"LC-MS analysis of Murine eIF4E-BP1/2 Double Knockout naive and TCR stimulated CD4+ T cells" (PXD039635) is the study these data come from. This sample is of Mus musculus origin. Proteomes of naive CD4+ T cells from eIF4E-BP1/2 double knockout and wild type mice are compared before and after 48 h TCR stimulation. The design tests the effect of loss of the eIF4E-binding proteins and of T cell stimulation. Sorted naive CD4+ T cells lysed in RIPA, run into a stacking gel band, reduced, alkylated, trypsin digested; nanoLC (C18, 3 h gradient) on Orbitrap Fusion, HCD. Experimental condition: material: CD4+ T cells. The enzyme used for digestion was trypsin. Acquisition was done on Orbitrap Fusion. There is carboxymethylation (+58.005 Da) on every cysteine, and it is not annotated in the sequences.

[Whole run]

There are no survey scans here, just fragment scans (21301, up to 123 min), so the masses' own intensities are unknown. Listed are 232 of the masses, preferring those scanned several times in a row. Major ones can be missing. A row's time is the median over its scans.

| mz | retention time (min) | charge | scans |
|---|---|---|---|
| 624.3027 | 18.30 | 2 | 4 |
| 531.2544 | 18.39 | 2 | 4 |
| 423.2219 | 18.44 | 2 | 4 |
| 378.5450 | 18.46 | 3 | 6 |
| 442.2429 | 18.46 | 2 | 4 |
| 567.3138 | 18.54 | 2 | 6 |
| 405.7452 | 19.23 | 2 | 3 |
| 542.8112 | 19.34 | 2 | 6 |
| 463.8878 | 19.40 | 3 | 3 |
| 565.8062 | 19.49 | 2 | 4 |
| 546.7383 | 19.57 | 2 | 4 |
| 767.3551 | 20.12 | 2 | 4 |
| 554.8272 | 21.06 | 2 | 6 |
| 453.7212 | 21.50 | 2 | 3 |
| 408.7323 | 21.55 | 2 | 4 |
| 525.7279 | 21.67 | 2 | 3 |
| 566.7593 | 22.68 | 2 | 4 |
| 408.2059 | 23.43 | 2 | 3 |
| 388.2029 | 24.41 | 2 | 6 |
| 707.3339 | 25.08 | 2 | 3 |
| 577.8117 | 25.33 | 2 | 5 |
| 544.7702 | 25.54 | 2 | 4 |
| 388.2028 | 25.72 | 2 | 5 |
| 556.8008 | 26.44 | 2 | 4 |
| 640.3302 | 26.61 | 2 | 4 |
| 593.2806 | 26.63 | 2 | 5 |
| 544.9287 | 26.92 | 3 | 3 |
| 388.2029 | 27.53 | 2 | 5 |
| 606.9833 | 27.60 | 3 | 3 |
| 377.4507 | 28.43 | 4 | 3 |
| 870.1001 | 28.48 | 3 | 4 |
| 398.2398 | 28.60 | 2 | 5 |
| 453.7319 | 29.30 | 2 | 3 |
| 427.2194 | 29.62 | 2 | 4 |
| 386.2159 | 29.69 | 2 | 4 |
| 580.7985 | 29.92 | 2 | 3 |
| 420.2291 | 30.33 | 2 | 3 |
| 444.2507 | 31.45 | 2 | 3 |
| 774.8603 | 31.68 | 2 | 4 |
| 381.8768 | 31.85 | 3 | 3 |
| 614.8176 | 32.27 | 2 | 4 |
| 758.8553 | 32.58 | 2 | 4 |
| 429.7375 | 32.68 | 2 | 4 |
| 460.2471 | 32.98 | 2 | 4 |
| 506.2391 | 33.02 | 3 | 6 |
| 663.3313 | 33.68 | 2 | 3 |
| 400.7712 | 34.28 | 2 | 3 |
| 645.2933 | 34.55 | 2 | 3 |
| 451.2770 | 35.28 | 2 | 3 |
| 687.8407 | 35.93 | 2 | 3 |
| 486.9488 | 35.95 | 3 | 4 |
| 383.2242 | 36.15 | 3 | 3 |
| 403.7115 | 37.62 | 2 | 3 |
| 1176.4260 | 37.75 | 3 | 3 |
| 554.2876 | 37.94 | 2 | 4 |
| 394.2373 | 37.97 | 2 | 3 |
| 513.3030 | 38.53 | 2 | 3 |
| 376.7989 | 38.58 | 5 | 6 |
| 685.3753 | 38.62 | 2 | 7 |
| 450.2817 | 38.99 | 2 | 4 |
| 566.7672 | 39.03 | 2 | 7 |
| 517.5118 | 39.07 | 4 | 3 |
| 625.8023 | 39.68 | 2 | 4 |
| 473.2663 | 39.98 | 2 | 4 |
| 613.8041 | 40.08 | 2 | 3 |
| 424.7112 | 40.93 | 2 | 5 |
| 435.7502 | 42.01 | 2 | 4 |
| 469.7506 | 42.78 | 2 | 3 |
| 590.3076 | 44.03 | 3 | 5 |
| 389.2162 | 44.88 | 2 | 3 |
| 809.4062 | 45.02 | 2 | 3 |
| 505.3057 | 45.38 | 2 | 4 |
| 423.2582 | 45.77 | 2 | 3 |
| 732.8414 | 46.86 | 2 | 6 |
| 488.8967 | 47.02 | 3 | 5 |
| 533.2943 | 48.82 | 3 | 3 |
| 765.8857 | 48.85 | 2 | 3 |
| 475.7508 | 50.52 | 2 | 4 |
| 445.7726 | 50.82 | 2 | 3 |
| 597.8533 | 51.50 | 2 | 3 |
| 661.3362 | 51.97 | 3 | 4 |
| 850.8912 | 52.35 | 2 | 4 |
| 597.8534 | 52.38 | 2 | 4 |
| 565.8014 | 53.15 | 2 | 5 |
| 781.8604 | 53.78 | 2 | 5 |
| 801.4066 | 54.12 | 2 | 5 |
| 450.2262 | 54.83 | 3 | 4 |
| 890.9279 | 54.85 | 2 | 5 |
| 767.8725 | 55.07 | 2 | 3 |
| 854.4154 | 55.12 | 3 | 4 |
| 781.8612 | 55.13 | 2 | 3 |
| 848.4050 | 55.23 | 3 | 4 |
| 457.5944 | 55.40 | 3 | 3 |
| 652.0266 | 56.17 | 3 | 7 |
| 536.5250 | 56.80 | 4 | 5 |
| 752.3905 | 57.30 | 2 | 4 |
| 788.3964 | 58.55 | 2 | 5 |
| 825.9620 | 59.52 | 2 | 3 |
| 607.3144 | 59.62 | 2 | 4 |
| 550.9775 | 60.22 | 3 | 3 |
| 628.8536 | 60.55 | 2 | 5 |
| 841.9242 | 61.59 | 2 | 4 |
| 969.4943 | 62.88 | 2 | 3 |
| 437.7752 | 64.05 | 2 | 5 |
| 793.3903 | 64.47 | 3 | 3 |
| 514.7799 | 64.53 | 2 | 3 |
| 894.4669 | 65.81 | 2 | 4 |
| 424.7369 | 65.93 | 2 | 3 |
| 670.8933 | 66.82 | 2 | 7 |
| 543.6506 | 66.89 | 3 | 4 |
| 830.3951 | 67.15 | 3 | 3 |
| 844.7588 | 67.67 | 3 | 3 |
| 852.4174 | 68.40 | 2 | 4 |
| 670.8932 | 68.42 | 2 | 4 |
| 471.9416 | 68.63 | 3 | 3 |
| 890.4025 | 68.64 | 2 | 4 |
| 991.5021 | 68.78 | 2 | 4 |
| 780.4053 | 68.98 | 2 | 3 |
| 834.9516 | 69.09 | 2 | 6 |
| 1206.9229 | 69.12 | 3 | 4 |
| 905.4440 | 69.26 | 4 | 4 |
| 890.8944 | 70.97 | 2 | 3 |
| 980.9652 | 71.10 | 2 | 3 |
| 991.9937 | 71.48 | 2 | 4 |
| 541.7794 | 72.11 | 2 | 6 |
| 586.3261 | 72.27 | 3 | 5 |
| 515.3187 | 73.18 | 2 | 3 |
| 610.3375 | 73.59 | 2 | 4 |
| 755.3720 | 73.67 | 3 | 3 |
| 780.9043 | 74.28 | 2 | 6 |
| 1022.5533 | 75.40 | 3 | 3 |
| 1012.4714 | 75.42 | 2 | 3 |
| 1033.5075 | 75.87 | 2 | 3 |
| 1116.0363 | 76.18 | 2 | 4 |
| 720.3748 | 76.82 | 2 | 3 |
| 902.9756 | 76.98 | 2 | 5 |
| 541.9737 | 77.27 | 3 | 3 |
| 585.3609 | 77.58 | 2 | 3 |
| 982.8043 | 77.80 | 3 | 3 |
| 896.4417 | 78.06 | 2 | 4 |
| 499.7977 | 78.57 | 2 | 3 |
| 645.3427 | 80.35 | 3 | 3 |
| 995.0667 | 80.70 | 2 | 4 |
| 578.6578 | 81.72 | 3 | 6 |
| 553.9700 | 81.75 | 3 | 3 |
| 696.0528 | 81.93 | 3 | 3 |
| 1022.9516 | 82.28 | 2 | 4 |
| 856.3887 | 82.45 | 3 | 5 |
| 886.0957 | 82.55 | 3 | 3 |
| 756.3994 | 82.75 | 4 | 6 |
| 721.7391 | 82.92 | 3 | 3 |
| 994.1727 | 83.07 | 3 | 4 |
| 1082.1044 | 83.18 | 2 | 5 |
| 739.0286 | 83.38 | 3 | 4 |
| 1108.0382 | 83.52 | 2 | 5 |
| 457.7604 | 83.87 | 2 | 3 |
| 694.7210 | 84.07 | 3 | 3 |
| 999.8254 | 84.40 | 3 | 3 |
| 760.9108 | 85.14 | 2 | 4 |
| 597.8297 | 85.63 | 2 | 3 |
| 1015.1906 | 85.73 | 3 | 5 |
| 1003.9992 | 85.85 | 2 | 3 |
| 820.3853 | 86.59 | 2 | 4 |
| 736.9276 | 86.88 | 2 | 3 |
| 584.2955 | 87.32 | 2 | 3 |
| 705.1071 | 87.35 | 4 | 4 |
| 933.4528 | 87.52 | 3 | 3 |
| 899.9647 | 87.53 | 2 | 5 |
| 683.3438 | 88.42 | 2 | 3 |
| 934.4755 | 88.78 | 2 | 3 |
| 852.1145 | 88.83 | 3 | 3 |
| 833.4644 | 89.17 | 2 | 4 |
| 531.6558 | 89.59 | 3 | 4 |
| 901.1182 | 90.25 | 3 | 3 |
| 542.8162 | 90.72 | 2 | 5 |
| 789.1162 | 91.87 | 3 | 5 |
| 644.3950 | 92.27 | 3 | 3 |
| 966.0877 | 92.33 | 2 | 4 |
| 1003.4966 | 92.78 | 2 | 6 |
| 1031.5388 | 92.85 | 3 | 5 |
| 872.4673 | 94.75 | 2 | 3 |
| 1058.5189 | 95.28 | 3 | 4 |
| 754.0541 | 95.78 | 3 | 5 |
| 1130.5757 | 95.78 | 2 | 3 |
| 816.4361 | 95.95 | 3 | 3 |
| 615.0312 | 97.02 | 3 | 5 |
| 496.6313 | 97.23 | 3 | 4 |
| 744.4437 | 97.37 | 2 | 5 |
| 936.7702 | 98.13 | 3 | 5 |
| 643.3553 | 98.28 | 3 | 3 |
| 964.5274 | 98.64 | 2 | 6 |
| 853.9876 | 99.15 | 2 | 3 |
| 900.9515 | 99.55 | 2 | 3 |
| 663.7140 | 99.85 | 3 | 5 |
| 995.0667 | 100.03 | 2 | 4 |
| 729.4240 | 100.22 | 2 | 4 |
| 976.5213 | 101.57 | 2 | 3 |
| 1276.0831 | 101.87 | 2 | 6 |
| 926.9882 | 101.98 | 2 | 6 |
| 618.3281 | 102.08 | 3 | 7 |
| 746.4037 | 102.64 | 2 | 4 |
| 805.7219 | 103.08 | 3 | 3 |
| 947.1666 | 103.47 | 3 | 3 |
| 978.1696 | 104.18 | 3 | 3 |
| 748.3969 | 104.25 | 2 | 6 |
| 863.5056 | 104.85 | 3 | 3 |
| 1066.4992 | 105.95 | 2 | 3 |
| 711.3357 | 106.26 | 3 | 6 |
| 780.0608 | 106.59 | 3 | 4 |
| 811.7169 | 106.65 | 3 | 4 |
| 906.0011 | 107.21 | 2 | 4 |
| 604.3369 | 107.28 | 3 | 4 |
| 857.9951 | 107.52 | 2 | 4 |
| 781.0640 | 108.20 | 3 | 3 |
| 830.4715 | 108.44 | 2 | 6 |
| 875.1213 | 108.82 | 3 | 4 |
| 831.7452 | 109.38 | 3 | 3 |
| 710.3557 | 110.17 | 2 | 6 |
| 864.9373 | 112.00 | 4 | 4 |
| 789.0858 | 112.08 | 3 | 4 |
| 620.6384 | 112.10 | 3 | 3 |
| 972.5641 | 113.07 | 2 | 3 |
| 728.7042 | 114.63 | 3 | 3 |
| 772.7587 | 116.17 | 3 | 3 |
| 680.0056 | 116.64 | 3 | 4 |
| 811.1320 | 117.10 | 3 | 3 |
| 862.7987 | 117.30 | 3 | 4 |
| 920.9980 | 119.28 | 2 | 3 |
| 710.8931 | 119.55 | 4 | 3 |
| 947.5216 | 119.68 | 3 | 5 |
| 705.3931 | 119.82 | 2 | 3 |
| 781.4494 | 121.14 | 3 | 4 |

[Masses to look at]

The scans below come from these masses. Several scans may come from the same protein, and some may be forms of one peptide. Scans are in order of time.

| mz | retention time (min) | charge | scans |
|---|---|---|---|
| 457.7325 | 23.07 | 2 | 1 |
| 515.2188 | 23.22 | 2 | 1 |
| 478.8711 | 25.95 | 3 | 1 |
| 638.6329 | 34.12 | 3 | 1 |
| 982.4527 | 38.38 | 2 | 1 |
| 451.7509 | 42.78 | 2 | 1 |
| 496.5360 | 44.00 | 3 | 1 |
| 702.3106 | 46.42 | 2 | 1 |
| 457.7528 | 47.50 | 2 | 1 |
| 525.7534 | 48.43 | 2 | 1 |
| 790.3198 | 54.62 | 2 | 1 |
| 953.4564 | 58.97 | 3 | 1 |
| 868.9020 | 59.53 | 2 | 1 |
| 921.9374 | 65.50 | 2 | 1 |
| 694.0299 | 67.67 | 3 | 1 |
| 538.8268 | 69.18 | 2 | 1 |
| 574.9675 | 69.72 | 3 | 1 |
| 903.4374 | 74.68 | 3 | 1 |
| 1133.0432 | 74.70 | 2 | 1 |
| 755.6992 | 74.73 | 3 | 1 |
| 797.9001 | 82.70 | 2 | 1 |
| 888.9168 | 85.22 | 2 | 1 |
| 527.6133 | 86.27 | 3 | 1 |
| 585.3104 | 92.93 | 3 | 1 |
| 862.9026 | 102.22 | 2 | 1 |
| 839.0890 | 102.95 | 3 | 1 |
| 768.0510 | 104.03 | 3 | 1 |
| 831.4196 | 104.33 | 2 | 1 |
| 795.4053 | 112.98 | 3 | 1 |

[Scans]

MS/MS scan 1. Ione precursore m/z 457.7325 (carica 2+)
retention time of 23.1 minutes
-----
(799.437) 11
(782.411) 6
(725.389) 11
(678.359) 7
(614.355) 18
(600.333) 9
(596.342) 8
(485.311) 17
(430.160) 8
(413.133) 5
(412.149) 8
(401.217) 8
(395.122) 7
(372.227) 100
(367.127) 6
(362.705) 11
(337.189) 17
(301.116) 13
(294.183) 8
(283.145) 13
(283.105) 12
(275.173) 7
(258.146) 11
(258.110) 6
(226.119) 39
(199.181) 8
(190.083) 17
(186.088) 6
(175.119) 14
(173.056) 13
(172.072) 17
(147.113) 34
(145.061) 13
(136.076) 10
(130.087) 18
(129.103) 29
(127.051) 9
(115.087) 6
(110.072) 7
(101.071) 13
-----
Peaks accounted for:
101.07 immonium Q
129.10 y1-H2O
130.09 y1-NH3
145.06 a2
147.11 y1
173.06 b2
186.09 int(GQ)
226.12 int(PQ)
258.11 int(QE)
258.15 y2-NH3
275.17 y2
283.11 b3-H2O
301.12 b3
362.71 y6-H2O²⁺
372.23 y3
412.15 b4-H2O
413.13 b4-NH3
430.16 b4
485.31 y4
596.34 y5-H2O
614.36 y5
725.39 y6-NH3
782.41 y7-NH3
799.44 y7
Candidate: N(deam)GQELPQK (prob. 0.99)
Protein: T-cell surface glycoprotein CD3 epsilon chain (Cd3e, P22646)

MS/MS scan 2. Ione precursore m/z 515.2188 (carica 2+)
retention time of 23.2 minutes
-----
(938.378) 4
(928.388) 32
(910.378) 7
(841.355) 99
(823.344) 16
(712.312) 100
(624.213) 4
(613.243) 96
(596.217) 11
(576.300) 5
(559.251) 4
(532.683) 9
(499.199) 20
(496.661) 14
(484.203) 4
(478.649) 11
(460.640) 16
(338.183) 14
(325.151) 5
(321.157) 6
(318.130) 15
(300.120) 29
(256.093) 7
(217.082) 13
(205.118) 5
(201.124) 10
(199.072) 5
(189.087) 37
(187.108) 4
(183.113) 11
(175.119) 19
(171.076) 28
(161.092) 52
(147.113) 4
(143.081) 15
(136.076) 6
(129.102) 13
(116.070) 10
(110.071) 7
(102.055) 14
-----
Peaks accounted for:
102.06 immonium E
136.08 immonium Y
161.09 a2
171.08 b2-H2O
175.12 y1
189.09 b2
199.07 int(SE-H2O)
217.08 int(SE)
300.12 b3-H2O
318.13 b3
321.16 y2-NH3
338.18 y2
499.20 y3
596.22 y4-NH3
613.24 y4
712.31 y5
823.34 y6-H2O
841.36 y6
910.38 y7-H2O
928.39 y7
Candidate: TSEVNCYR (prob. 0.99)
Protein: CCHC-type zinc finger nucleic acid binding protein (Cnbp, P53996)

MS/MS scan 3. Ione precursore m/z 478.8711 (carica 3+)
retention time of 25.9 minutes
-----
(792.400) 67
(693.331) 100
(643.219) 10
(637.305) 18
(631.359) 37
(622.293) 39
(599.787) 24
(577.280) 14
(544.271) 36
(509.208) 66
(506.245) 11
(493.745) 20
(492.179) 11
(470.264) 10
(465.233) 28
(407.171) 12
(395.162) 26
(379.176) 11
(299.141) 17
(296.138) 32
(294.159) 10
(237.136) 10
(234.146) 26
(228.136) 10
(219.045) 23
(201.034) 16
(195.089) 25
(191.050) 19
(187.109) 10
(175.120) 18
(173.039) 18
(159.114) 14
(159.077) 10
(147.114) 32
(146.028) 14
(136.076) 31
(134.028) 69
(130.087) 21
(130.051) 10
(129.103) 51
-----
Peaks accounted for:
129.10 y1-H2O
130.09 y1-NH3
134.03 a1
147.11 y1
159.08 int(TG)
191.05 a2
195.09 int(GH)
201.03 b2-H2O
219.05 b2
228.14 int(IN)
234.15 y2
237.14 int(HV)
294.16 int(GHV)
296.14 int(TGH)
395.16 y3
407.17 b8²⁺
465.23 y8²⁺
492.18 y4-NH3
493.75 y9²⁺
509.21 y4
544.27 y10²⁺
599.79 y11-H2O²⁺
622.29 y5
637.31 y12²⁺
643.22 b6
693.33 y6
792.40 y7
Candidate: CGETGHVAINCSK (prob. 0.99)
Protein: CCHC-type zinc finger nucleic acid binding protein (Cnbp, P53996)

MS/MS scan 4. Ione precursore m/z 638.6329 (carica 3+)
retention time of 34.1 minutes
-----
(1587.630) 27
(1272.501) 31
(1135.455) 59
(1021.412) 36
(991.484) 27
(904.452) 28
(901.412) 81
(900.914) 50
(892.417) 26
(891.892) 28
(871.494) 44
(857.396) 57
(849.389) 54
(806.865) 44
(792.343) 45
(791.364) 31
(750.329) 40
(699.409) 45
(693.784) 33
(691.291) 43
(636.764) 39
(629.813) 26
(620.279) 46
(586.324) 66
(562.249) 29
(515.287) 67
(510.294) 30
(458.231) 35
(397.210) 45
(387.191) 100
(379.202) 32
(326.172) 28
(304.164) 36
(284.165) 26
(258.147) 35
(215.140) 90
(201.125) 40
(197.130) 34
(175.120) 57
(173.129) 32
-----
Peaks accounted for:
173.13 a2
175.12 y1
197.13 int(TL-H2O)
201.13 b2
215.14 int(TL)
284.17 b3-H2O
304.16 y2
562.25 y4
636.76 y10²⁺
691.29 y5
693.78 y11²⁺
750.33 y12²⁺
792.34 y6
806.87 y13²⁺
857.40 y14²⁺
891.89 y15-H2O²⁺
900.91 y15²⁺
901.41 y15²⁺ isotope
1021.41 y8
1135.46 y9
1272.50 y10
Candidate: LSTLLNHNNDTEEEER (prob. 0.99)
Protein: Nipped-B-like protein (Nipbl, Q6KCD5)

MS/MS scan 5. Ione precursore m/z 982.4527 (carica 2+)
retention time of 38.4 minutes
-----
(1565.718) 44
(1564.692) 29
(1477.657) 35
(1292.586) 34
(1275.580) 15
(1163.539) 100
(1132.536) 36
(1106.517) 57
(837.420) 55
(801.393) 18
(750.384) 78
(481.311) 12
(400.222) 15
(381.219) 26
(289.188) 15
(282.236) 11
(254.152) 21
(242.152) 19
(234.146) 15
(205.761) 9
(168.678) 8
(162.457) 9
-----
Peaks accounted for:
234.15 y2
242.15 int(LQ)
254.15 b3-H2O
381.22 y3
400.22 b4
750.38 y7
837.42 y8
1106.52 y11
1163.54 y12
1292.59 y13
1477.66 y15
1564.69 y16
Candidate: ASLQSGQEGPGDSPGSQFSK (prob. 0.90)
Protein: Forkhead box protein O1 (Foxo1, Q9R1E0)

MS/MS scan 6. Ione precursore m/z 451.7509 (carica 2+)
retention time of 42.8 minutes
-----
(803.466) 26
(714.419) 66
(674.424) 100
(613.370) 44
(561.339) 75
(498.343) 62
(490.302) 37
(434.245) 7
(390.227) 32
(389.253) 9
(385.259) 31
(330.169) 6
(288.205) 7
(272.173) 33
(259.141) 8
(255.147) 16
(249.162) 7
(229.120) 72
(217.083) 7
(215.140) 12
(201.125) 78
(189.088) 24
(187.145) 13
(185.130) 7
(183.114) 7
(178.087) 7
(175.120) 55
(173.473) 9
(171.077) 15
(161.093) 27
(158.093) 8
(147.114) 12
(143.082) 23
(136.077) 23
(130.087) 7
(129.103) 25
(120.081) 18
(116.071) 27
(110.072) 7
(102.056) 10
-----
Peaks accounted for:
158.09 y1-NH3
161.09 a2
171.08 b2-H2O
175.12 y1
189.09 b2
255.15 y2-NH3
272.17 y2
330.17 int(TDL)
385.26 y3
498.34 y4
613.37 y5
714.42 y6
Candidate: STTDLLPR (prob. 0.99)
Protein: Serine/threonine-protein kinase D2 (Prkd2, Q8BZ03)

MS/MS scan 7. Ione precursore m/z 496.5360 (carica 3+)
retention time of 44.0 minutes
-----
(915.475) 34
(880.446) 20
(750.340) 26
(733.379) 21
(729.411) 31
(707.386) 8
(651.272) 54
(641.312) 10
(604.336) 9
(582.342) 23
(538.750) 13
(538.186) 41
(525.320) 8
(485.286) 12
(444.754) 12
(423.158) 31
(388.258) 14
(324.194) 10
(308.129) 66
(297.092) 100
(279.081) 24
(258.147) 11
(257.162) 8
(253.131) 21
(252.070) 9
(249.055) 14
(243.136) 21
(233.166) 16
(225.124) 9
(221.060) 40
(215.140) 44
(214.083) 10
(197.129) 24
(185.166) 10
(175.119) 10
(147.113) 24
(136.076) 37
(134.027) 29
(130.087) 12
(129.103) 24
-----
Peaks accounted for:
129.10 y1-H2O
130.09 y1-NH3
134.03 a1
136.08 immonium Y
147.11 y1
257.16 y2-H2O
258.15 y2-NH3
297.09 a2
388.26 y3
525.32 y4
538.75 y9²⁺
582.34 y5
729.41 y6
915.48 y8
Candidate: CYSCGEFGHIQK (prob. 0.99)
Protein: CCHC-type zinc finger nucleic acid binding protein (Cnbp, P53996)

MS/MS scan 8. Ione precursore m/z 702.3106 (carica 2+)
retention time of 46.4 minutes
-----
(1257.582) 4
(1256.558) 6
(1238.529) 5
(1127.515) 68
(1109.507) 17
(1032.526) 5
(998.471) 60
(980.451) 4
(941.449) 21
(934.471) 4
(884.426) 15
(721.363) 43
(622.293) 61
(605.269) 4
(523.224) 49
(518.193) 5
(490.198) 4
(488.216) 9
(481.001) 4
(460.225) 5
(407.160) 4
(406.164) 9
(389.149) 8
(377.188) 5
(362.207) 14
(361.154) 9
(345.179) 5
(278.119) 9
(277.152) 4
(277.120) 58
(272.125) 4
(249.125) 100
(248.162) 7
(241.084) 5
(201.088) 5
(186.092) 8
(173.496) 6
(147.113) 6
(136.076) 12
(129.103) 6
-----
Peaks accounted for:
129.10 y1-H2O
136.08 immonium Y
147.11 y1
248.16 y2
249.13 a2
277.12 b2
278.12 int(GGY)
345.18 y3-NH3
362.21 y3
377.19 int(GGYV)
406.16 b3
407.16 int(EGGY)
523.22 y4
605.27 y5-NH3
622.29 y5
721.36 y6
884.43 y7
941.45 y8
980.45 y9-H2O
998.47 y9
1109.51 y10-H2O
1127.52 y10
1256.56 y11
Candidate: FEEGGYVVCNTK (prob. 0.99)
Protein: Galectin-9 (Lgals9, O08573)

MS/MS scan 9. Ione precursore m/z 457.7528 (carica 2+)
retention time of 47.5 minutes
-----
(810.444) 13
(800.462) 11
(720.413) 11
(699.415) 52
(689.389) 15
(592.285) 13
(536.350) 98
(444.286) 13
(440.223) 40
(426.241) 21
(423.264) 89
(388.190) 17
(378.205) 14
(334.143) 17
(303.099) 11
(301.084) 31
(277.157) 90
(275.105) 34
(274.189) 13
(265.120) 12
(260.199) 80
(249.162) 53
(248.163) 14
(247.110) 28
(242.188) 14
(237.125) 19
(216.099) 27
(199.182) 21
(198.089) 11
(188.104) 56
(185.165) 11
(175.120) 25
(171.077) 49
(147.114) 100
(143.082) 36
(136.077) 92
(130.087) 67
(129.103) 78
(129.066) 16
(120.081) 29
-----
Peaks accounted for:
129.10 y1-H2O
130.09 y1-NH3
136.08 immonium Y
147.11 y1
188.10 a2
198.09 b2-H2O
216.10 b2
237.13 int(TY-CO)
242.19 y2-H2O
247.11 int(TY-H2O)
249.16 int(YL-CO)
260.20 y2
265.12 int(TY)
277.16 int(YL)
378.21 int(TYL)
423.26 y3
440.22 int(YLY)
536.35 y4
699.42 y5
800.46 y6
Candidate: NTYLYLK (prob. 0.99)
Protein: T-cell surface glycoprotein CD3 epsilon chain (Cd3e, P22646)

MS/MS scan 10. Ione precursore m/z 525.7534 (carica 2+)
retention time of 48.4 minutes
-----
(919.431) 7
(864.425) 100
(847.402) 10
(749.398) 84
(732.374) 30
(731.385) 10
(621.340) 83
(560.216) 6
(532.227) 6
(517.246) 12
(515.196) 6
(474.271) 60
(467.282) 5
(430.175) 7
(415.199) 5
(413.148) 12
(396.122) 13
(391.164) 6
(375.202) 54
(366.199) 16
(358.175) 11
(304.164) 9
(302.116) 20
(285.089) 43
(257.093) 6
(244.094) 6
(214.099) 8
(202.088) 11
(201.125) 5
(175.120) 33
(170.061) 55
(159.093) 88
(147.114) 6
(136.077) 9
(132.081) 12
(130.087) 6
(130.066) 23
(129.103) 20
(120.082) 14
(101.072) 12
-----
Peaks accounted for:
101.07 immonium Q
120.08 immonium F
159.09 immonium W
175.12 y1
244.09 int(DQ)
302.12 b2
304.16 y2
358.18 y3-NH3
366.20 y6-H2O²⁺
375.20 y3
391.16 int(DQF)
413.15 b3-NH3
430.18 b3
474.27 y4
517.25 prec-NH3²⁺
560.22 b4-NH3
621.34 y5
731.39 y6-H2O
732.37 y6-NH3
749.40 y6
847.40 y7-NH3
864.43 y7
Candidate: WDQFVAER (prob. 0.99)
Protein: Serine/threonine-protein kinase D2 (Prkd2, Q8BZ03)

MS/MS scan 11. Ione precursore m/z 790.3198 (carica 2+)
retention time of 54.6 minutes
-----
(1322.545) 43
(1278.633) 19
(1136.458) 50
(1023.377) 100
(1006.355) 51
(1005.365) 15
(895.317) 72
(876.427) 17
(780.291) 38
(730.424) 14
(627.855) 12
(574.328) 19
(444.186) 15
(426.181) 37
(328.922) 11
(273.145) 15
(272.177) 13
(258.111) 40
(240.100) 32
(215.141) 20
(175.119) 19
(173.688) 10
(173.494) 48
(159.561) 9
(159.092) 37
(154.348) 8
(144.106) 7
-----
Peaks accounted for:
159.09 immonium W
175.12 y1
240.10 b2-H2O
258.11 b2
426.18 b3-H2O
444.19 b3
780.29 y6
895.32 y7
1005.37 y8-H2O
1006.36 y8-NH3
1023.38 y8
1136.46 y9
1322.55 y10
Candidate: EQWIQDAEECDR (prob. 0.99)
Protein: Pre-mRNA-processing factor 6 (Prpf6, Q91YR7)

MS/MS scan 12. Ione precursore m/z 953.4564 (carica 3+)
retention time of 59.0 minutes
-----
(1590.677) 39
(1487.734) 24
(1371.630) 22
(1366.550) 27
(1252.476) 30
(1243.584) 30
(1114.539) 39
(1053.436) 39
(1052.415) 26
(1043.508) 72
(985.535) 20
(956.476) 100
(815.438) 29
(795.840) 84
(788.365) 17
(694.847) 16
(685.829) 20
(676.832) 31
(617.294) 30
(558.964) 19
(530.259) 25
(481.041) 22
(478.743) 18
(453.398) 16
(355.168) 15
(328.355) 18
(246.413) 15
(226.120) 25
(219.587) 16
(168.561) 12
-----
Peaks accounted for:
226.12 int(AGP)
478.74 y8²⁺
530.26 y4
617.29 y5
685.83 b14-H2O²⁺
694.85 b14²⁺
956.48 y8
1043.51 y9
1114.54 y10
1243.58 y11
1371.63 y12
1487.73 b15
Candidate: TSEAGPDKETASTLVQEASPELSPEER (prob. 0.90)
Protein: Cholesin (Chlsn, Q9CXL3)

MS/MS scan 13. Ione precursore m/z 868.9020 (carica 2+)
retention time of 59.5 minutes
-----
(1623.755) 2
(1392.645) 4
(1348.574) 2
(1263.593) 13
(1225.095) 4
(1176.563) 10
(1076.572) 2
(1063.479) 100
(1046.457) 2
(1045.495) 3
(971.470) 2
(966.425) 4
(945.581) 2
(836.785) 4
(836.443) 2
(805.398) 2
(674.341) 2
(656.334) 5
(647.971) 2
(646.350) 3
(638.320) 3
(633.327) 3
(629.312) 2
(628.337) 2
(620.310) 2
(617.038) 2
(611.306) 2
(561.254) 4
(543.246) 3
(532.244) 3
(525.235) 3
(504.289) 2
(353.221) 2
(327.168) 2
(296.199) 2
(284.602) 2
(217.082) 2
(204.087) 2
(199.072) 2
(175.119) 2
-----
Peaks accounted for:
175.12 y1
199.07 int(SE-H2O)
217.08 int(SE)
327.17 b4-H2O
504.29 y4
532.24 y9²⁺
543.25 b6-H2O
561.25 b6
633.33 y5
656.33 b7-H2O
674.34 b7
805.40 y7
966.43 y8
1046.46 y9-NH3
1063.48 y9
1176.56 y10
1263.59 y11
1392.65 y12
Candidate: LGSSESLPCTAEELSR (prob. 0.99)
Protein: Serine/threonine-protein kinase D2 (Prkd2, Q8BZ03)

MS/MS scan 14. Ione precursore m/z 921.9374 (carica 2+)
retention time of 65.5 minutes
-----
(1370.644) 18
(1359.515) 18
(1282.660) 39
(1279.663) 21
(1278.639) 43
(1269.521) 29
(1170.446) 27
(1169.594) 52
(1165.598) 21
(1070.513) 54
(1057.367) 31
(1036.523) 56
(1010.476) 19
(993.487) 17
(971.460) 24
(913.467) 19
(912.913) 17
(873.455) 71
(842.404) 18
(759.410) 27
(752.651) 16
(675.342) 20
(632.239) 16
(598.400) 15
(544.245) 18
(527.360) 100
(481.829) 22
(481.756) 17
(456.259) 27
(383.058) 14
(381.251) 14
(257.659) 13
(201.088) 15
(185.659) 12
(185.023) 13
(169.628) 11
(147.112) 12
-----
Peaks accounted for:
147.11 y1
381.25 int(PGLL)
527.36 y5
598.40 y6
759.41 y7
873.46 y8
1036.52 y9
1278.64 y11
Candidate: SSYGGLNQYNCAPGLLK (prob. 0.90)
Protein: Forkhead box protein O1 (Foxo1, Q9R1E0)

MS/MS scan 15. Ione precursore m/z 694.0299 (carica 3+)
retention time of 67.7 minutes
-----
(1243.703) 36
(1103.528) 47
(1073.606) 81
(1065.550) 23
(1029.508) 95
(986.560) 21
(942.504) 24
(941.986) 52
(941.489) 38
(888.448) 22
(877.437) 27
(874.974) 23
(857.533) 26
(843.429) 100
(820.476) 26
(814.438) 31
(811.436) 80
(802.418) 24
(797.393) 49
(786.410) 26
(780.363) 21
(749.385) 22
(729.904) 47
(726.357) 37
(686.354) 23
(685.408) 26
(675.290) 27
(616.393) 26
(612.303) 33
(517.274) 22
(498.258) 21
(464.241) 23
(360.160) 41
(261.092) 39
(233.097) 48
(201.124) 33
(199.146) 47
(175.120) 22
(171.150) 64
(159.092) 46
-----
Peaks accounted for:
171.15 a2
175.12 y1
199.15 b2
360.16 b3
616.39 y5
729.90 y14²⁺
802.42 y15-H2O²⁺
811.44 y15²⁺
857.53 y7
941.49 y17²⁺
941.99 y17²⁺ isotope
986.56 y8
1073.61 y9
1243.70 y11
Candidate: VVCVYGGTGISEQIAELKR (prob. 0.99)
Protein: Probable ATP-dependent RNA helicase DDX46 (Ddx46, Q569Z5)

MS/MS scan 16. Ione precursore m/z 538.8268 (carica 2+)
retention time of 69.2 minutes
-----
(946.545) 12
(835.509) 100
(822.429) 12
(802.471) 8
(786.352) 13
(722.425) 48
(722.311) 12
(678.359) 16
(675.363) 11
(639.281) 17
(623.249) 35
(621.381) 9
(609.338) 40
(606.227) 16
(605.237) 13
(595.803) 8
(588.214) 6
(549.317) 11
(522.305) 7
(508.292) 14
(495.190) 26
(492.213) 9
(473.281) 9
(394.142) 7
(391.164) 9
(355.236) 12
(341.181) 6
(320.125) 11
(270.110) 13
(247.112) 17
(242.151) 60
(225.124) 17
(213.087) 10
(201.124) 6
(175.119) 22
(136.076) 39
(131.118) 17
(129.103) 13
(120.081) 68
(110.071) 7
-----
Peaks accounted for:
136.08 immonium Y
175.12 y1
225.12 b2-NH3
242.15 b2
355.24 b3
473.28 y8-H2O²⁺
508.29 y4
609.34 y5
722.43 y6
835.51 y7
946.55 y8-NH3
Candidate: LQILTGYLR (prob. 0.99)
Protein: G patch domain-containing protein 11 (Gpatch11, Q3UFS4)

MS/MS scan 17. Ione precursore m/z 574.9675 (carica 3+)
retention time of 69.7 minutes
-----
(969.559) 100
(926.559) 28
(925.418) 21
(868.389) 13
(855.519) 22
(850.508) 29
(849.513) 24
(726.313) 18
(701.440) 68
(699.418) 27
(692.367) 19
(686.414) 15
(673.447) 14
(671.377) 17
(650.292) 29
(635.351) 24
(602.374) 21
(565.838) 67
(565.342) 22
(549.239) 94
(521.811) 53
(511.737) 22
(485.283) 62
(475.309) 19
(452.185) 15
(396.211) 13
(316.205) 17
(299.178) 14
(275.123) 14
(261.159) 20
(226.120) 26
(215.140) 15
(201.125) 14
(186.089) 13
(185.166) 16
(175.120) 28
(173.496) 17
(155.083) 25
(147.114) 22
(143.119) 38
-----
Peaks accounted for:
147.11 y1
226.12 int(PGA)
275.12 y5²⁺
452.19 y4
511.74 y10²⁺
549.24 y5
602.37 b6
650.29 y6
673.45 a7
701.44 b7
855.52 b9
868.39 y8
925.42 y9
926.56 b10
Candidate: KGVLFGVPGAFTPGCSK (prob. 0.99)
Protein: Peroxiredoxin-5, mitochondrial (Prdx5, P99029)

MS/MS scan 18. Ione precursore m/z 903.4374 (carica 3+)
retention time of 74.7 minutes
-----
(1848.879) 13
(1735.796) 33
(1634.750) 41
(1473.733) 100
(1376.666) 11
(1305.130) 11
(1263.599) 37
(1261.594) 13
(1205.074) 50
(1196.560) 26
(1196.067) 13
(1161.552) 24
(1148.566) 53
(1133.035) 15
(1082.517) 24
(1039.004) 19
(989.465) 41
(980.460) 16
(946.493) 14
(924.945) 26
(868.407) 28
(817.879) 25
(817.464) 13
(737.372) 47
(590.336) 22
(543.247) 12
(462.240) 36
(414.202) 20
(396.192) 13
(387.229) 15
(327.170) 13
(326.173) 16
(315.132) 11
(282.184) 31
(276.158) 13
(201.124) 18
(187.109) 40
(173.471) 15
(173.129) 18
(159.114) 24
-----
Peaks accounted for:
159.11 a2
173.13 int(SI-CO)
187.11 b2
201.12 int(SI)
276.16 y2
282.18 b3-H2O
326.17 int(PLD)
387.23 b4
462.24 y3
590.34 y4
737.37 y12²⁺
817.46 y6
817.88 y13²⁺
868.41 y14²⁺
924.95 y15²⁺
980.46 y16-H2O²⁺
989.47 y16²⁺
1039.00 y17²⁺
1082.52 y18²⁺
1133.04 y19²⁺
1148.57 y9
1161.55 y20²⁺
1196.07 y21-H2O²⁺
1196.56 y21-NH3²⁺
1205.07 y21²⁺
1263.60 y10
1305.13 y23²⁺
1376.67 y11
1473.73 y12
1634.75 y13
1735.80 y14
1848.88 y15
Candidate: VSISGTSVELTCPLDSDENLKWEK (prob. 0.99)
Protein: T-cell surface glycoprotein CD3 epsilon chain (Cd3e, P22646)

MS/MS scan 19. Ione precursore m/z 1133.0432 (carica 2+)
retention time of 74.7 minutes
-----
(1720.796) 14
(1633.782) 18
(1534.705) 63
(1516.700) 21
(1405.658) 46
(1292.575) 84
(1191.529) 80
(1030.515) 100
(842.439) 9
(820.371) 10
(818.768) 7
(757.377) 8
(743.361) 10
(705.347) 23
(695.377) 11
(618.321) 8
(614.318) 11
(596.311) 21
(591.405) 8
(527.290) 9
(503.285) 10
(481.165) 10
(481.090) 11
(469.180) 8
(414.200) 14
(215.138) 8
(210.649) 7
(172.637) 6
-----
Compared with scan 18, this peptide measures about 443.22 Da lighter. Moved by the same mass: scan 18's y9 to 705.35 (y6 here), y10 to 820.37 (y7 here), y12 to 1030.52 (y9 here), y13 to 1191.53 (y10 here), y14 to 1292.58 (y11 here).
Peaks accounted for:
503.29 y4
527.29 b6-H2O
614.32 b7-H2O
618.32 y5
705.35 y6
820.37 y7
842.44 b9-H2O
1030.52 y9
1191.53 y10
1292.58 y11
1405.66 y12
1516.70 y13-H2O
1534.71 y13
1633.78 y14
1720.80 y15
Candidate: VSISGTSVELTCPLDSDENLK (prob. 0.99)
Protein: T-cell surface glycoprotein CD3 epsilon chain (Cd3e, P22646)

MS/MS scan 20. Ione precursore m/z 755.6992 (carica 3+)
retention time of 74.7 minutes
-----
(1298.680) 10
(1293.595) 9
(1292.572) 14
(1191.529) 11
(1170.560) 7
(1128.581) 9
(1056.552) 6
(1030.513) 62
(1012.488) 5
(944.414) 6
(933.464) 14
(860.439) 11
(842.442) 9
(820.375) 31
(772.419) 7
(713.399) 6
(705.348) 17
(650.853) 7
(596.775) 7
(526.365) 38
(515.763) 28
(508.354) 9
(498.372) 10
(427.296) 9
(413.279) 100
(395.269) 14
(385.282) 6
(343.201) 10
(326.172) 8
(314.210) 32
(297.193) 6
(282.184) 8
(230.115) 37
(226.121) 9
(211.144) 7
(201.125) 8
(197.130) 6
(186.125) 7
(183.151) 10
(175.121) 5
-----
The same neutral mass as scan 19, in a different charge state and at about the same time. Shared peaks include that scan's y6, y7, y9, y10 and y11.
Peaks accounted for:
282.18 b3-H2O
326.17 int(PLD)
515.76 y9²⁺
705.35 y6
713.40 b8-H2O
820.38 y7
842.44 b9-H2O
860.44 b9
933.46 y8
1012.49 y9-H2O
1030.51 y9
1056.55 b11-H2O
1191.53 y10
1292.57 y11
Candidate: VSISGTSVELTCPLDSDENLK (prob. 0.90)
Protein: T-cell surface glycoprotein CD3 epsilon chain (Cd3e, P22646)

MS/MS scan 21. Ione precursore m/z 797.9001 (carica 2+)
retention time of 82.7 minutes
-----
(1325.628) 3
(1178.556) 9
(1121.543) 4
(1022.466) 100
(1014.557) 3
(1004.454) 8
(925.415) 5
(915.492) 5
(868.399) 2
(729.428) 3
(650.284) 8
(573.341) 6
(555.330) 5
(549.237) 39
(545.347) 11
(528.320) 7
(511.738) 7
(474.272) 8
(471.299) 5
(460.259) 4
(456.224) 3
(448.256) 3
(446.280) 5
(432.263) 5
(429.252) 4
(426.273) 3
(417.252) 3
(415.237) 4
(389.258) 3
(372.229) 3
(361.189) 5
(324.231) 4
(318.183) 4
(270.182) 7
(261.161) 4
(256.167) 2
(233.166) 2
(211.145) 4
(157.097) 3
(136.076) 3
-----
Compared with scan 17, this peptide measures about 128.10 Da lighter. Recurring here: that scan's y5, y6, y8, y9 and y10²⁺. Moved by the same mass: scan 17's b6 to 474.27 (b5 here), b7 to 573.34 (b6 here).
Peaks accounted for:
157.10 b2
233.17 int(LF-CO)
261.16 int(LF)
270.18 b3
318.18 int(LFG)
389.26 a4
417.25 b4
446.28 a5
474.27 b5
511.74 y10²⁺
545.35 a6
549.24 y5
555.33 b6-H2O
573.34 b6
650.28 y6
868.40 y8
925.42 y9
1004.45 y10-H2O
1022.47 y10
1121.54 y11
1178.56 y12
1325.63 y13
Candidate: GVLFGVPGAFTPGCSK (prob. 0.99)
Protein: Peroxiredoxin-5, mitochondrial (Prdx5, P99029)

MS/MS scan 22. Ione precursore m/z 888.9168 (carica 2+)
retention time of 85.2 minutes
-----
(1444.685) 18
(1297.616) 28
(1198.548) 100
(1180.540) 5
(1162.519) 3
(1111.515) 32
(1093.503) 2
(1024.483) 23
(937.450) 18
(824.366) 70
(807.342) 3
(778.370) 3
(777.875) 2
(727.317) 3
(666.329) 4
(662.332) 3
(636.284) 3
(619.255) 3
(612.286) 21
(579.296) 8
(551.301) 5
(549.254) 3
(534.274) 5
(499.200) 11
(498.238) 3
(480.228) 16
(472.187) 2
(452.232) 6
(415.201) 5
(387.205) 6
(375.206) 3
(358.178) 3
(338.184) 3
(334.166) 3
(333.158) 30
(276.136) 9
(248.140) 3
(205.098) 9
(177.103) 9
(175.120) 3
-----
Peaks accounted for:
175.12 y1
177.10 a2
205.10 b2
248.14 int(FQ-CO)
276.14 int(FQ)
333.16 b3
338.18 y2
375.21 int(QFV)
452.23 a4
480.23 b4
499.20 y3
551.30 a5
579.30 b5
612.29 y4
666.33 b6
727.32 y5
777.88 y13-H2O²⁺
778.37 y13-NH3²⁺
807.34 y6-NH3
824.37 y6
937.45 y7
1024.48 y8
1093.50 y9-H2O
1111.52 y9
1180.54 y10-H2O
1198.55 y10
1297.62 y11
1444.69 y12
Candidate: GFQFVSSSLPDICYR (prob. 0.99)
Protein: CCHC-type zinc finger nucleic acid binding protein (Cnbp, P53996)

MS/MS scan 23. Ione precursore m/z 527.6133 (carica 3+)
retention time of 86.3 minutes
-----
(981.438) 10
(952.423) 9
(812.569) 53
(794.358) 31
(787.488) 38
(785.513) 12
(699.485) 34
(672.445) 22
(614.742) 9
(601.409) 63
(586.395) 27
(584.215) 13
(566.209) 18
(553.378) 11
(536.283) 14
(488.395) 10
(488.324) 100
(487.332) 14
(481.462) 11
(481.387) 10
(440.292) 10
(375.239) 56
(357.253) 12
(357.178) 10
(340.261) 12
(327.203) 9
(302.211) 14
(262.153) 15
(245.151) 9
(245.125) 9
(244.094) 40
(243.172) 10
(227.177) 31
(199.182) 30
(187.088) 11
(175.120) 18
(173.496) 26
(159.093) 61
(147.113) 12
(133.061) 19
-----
Peaks accounted for:
159.09 immonium W
175.12 y1
199.18 int(LL-CO)
227.18 int(LL)
245.13 y2-NH3
262.15 y2
340.26 int(LLL)
375.24 y3
488.32 y4
566.21 b5-H2O
584.22 b5
601.41 y5
787.49 y6
794.36 b7
Candidate: CPHSTPLWLLLSR (prob. 0.99)
Protein: Pre-mRNA-processing factor 6 (Prpf6, Q91YR7)

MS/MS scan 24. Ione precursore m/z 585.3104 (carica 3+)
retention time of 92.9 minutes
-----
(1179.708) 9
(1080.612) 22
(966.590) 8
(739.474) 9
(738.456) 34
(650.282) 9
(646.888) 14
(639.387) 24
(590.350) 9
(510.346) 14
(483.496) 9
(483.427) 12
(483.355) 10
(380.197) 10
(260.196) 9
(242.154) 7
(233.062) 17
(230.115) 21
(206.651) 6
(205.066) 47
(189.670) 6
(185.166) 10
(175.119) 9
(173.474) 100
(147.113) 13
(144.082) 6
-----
Peaks accounted for:
147.11 y1
205.07 a2
230.12 int(TQ)
233.06 b2
242.15 int(QL)
260.20 y2
380.20 int(EHI)
510.35 y4
590.35 y10²⁺
639.39 y5
646.89 y11²⁺
738.46 y6
1080.61 y9
Candidate: ACTQLVDNLVEHILK (prob. 0.99)
Protein: Nipped-B-like protein (Nipbl, Q6KCD5)

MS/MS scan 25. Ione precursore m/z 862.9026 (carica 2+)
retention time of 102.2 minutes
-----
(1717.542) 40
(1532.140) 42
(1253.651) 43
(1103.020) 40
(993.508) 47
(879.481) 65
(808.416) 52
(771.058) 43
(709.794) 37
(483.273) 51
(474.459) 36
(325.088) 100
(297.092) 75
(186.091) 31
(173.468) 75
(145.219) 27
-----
Peaks accounted for:
297.09 a2
325.09 b2
808.42 y7
993.51 y9
1253.65 y11
Candidate: CYFFLNAFVDTAQK (prob. 0.90)
Protein: Bleomycin hydrolase (Blmh, Q8R016)

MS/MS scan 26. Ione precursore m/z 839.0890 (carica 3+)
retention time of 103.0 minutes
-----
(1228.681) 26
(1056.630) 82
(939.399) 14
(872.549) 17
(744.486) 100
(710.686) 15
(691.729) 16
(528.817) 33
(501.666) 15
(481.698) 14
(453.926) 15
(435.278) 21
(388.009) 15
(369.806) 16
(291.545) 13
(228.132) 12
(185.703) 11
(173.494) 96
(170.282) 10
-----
Peaks accounted for:
435.28 y3
528.82 y9²⁺
744.49 y6
872.55 y7
1056.63 y9
1228.68 y11
Candidate: SAYALCTFALSTGDPSQPVLLFR (prob. 0.60)
Protein: Inosine triphosphate pyrophosphatase (Itpa, Q9D892), if the peptide is right

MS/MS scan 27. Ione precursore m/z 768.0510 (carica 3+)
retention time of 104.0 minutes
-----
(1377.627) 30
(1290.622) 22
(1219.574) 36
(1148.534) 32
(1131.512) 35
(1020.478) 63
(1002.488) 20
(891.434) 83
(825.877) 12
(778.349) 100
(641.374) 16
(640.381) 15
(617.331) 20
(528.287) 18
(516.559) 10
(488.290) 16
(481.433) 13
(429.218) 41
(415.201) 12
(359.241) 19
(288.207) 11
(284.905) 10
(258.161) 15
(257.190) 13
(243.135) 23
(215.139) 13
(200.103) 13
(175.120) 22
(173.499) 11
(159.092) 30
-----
Peaks accounted for:
159.09 immonium W
175.12 y1
200.10 int(AQ)
215.14 a2
243.14 b2
288.21 y2
359.24 y3
415.20 int(EWV)
429.22 b3
488.29 y4
528.29 b4
617.33 y5
641.37 b5
778.35 y6
891.43 y7
1020.48 y8
1131.51 y9-NH3
1148.53 y9
1219.57 y10
1290.62 y11
1377.63 y12
Candidate: LEWVLGNISAAQELCEEALR (prob. 0.99)
Protein: Pre-mRNA-processing factor 6 (Prpf6, Q91YR7)

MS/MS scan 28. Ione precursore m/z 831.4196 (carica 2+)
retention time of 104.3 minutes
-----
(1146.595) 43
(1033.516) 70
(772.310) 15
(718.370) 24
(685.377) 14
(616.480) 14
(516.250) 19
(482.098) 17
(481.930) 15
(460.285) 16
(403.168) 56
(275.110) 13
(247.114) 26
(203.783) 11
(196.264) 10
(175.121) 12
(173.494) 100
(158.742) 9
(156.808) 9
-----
Peaks accounted for:
247.11 a2
275.11 b2
403.17 b3
460.29 y4
516.25 b4
685.38 y12-H2O²⁺
718.37 y6
1033.52 y9
1146.60 y10
Candidate: CLQLLSDLEELEAK (prob. 0.90)
Protein: Vacuolar ATPase assembly protein VMA22 (Vma22, Q8VE99)

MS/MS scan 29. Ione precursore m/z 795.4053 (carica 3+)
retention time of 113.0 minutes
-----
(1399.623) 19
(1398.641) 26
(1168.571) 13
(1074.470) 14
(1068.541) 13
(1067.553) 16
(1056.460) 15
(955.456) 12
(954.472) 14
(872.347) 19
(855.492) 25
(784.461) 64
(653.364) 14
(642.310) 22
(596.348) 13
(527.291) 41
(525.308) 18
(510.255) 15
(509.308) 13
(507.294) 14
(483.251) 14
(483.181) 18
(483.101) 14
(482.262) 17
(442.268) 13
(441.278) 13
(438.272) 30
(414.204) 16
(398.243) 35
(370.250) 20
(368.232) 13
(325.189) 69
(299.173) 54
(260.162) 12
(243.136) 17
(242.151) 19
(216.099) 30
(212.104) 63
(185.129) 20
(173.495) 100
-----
Peaks accounted for:
185.13 b2
216.10 int(GTG)
242.15 y2-H2O
243.14 y2-NH3
260.16 y2
299.17 b3
325.19 int(PNI)
370.25 a4
398.24 b4
438.27 int(PNIL)
442.27 y4-H2O
510.26 b5-NH3
525.31 int(PNILS)
527.29 b5
653.36 int(PNILSQ)
784.46 y7
855.49 y8
954.47 b10
1067.55 b11
1168.57 b12
1398.64 b14-H2O
1399.62 b14-NH3
Candidate: ALNVEPDGTGLTCSLAPNILSQL (prob. 0.90)
Protein: Peroxiredoxin-5, mitochondrial (Prdx5, P99029)

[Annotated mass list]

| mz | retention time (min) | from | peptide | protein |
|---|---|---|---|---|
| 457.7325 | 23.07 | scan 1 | N(deam)GQELPQK | Cd3e |
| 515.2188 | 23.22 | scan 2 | TSEVNCYR | Cnbp |
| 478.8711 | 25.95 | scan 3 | CGETGHVAINCSK | Cnbp |
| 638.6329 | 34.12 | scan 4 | LSTLLNHNNDTEEEER | Nipbl |
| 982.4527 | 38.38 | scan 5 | ASLQSGQEGPGDSPGSQFSK | Foxo1 |
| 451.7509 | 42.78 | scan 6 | STTDLLPR | Prkd2 |
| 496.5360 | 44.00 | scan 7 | CYSCGEFGHIQK | Cnbp |
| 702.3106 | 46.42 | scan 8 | FEEGGYVVCNTK | Lgals9 |
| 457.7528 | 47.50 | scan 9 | NTYLYLK | Cd3e |
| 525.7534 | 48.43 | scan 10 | WDQFVAER | Prkd2 |
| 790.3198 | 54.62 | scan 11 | EQWIQDAEECDR | Prpf6 |
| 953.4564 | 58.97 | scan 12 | TSEAGPDKETASTLVQEASPELSPEER | Chlsn |
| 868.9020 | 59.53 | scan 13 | LGSSESLPCTAEELSR | Prkd2 |
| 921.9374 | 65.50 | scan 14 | SSYGGLNQYNCAPGLLK | Foxo1 |
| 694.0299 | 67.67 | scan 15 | VVCVYGGTGISEQIAELKR | Ddx46 |
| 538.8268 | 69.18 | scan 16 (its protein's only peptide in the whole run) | LQILTGYLR | Gpatch11 (rests on one peptide) |
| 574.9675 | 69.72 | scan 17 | KGVLFGVPGAFTPGCSK | Prdx5 |
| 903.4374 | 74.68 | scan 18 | VSISGTSVELTCPLDSDENLKWEK | Cd3e |
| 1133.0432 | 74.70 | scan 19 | VSISGTSVELTCPLDSDENLK | Cd3e |
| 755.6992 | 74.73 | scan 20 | VSISGTSVELTCPLDSDENLK | Cd3e |
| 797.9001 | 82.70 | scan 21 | GVLFGVPGAFTPGCSK | Prdx5 |
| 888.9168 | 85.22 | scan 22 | GFQFVSSSLPDICYR | Cnbp |
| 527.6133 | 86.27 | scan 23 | CPHSTPLWLLLSR | Prpf6 |
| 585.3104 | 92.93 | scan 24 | ACTQLVDNLVEHILK | Nipbl |
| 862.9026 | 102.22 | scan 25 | CYFFLNAFVDTAQK | Blmh |
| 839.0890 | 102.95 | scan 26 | SAYALCTFALSTGDPSQPVLLFR (uncertain) | Itpa, if the peptide is right |
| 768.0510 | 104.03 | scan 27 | LEWVLGNISAAQELCEEALR | Prpf6 |
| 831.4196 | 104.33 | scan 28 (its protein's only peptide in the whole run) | CLQLLSDLEELEAK | Vma22 (rests on one peptide) |
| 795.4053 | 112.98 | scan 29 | ALNVEPDGTGLTCSLAPNILSQL | Prdx5 |

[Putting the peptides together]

- Scans 1, 9, 18, 19 and 20: 4 peptides of T-cell surface glycoprotein CD3 epsilon chain (Cd3e, P22646). These scans cover residues 31-62 and 91-97 of its 189 residues.
- Scans 2, 3, 7 and 22: 4 peptides of CCHC-type zinc finger nucleic acid binding protein (Cnbp, P53996). These scans cover residues 42-56, 120-131 and 141-161 of its 178 residues.
- Scans 4 and 24: 2 peptides of Nipped-B-like protein (Nipbl, Q6KCD5). These scans cover residues 1273-1288 and 1964-1978 of its 2798 residues.
- Scans 5 and 14: 2 peptides of Forkhead box protein O1 (Foxo1, Q9R1E0). These scans cover residues 272-291 and 444-460 of its 652 residues.
- Scans 6, 10 and 13: 3 peptides of Serine/threonine-protein kinase D2 (Prkd2, Q8BZ03). These scans cover residues 209-232 and 838-845 of its 875 residues.
- Scans 11, 23 and 27: 3 peptides of Pre-mRNA-processing factor 6 (Prpf6, Q91YR7). These scans cover residues 504-515, 684-703 and 739-751 of its 941 residues.
- Scans 17, 21 and 29: 3 peptides of Peroxiredoxin-5, mitochondrial (Prdx5, P99029). These scans cover residues 82-98 and 188-210 of its 210 residues.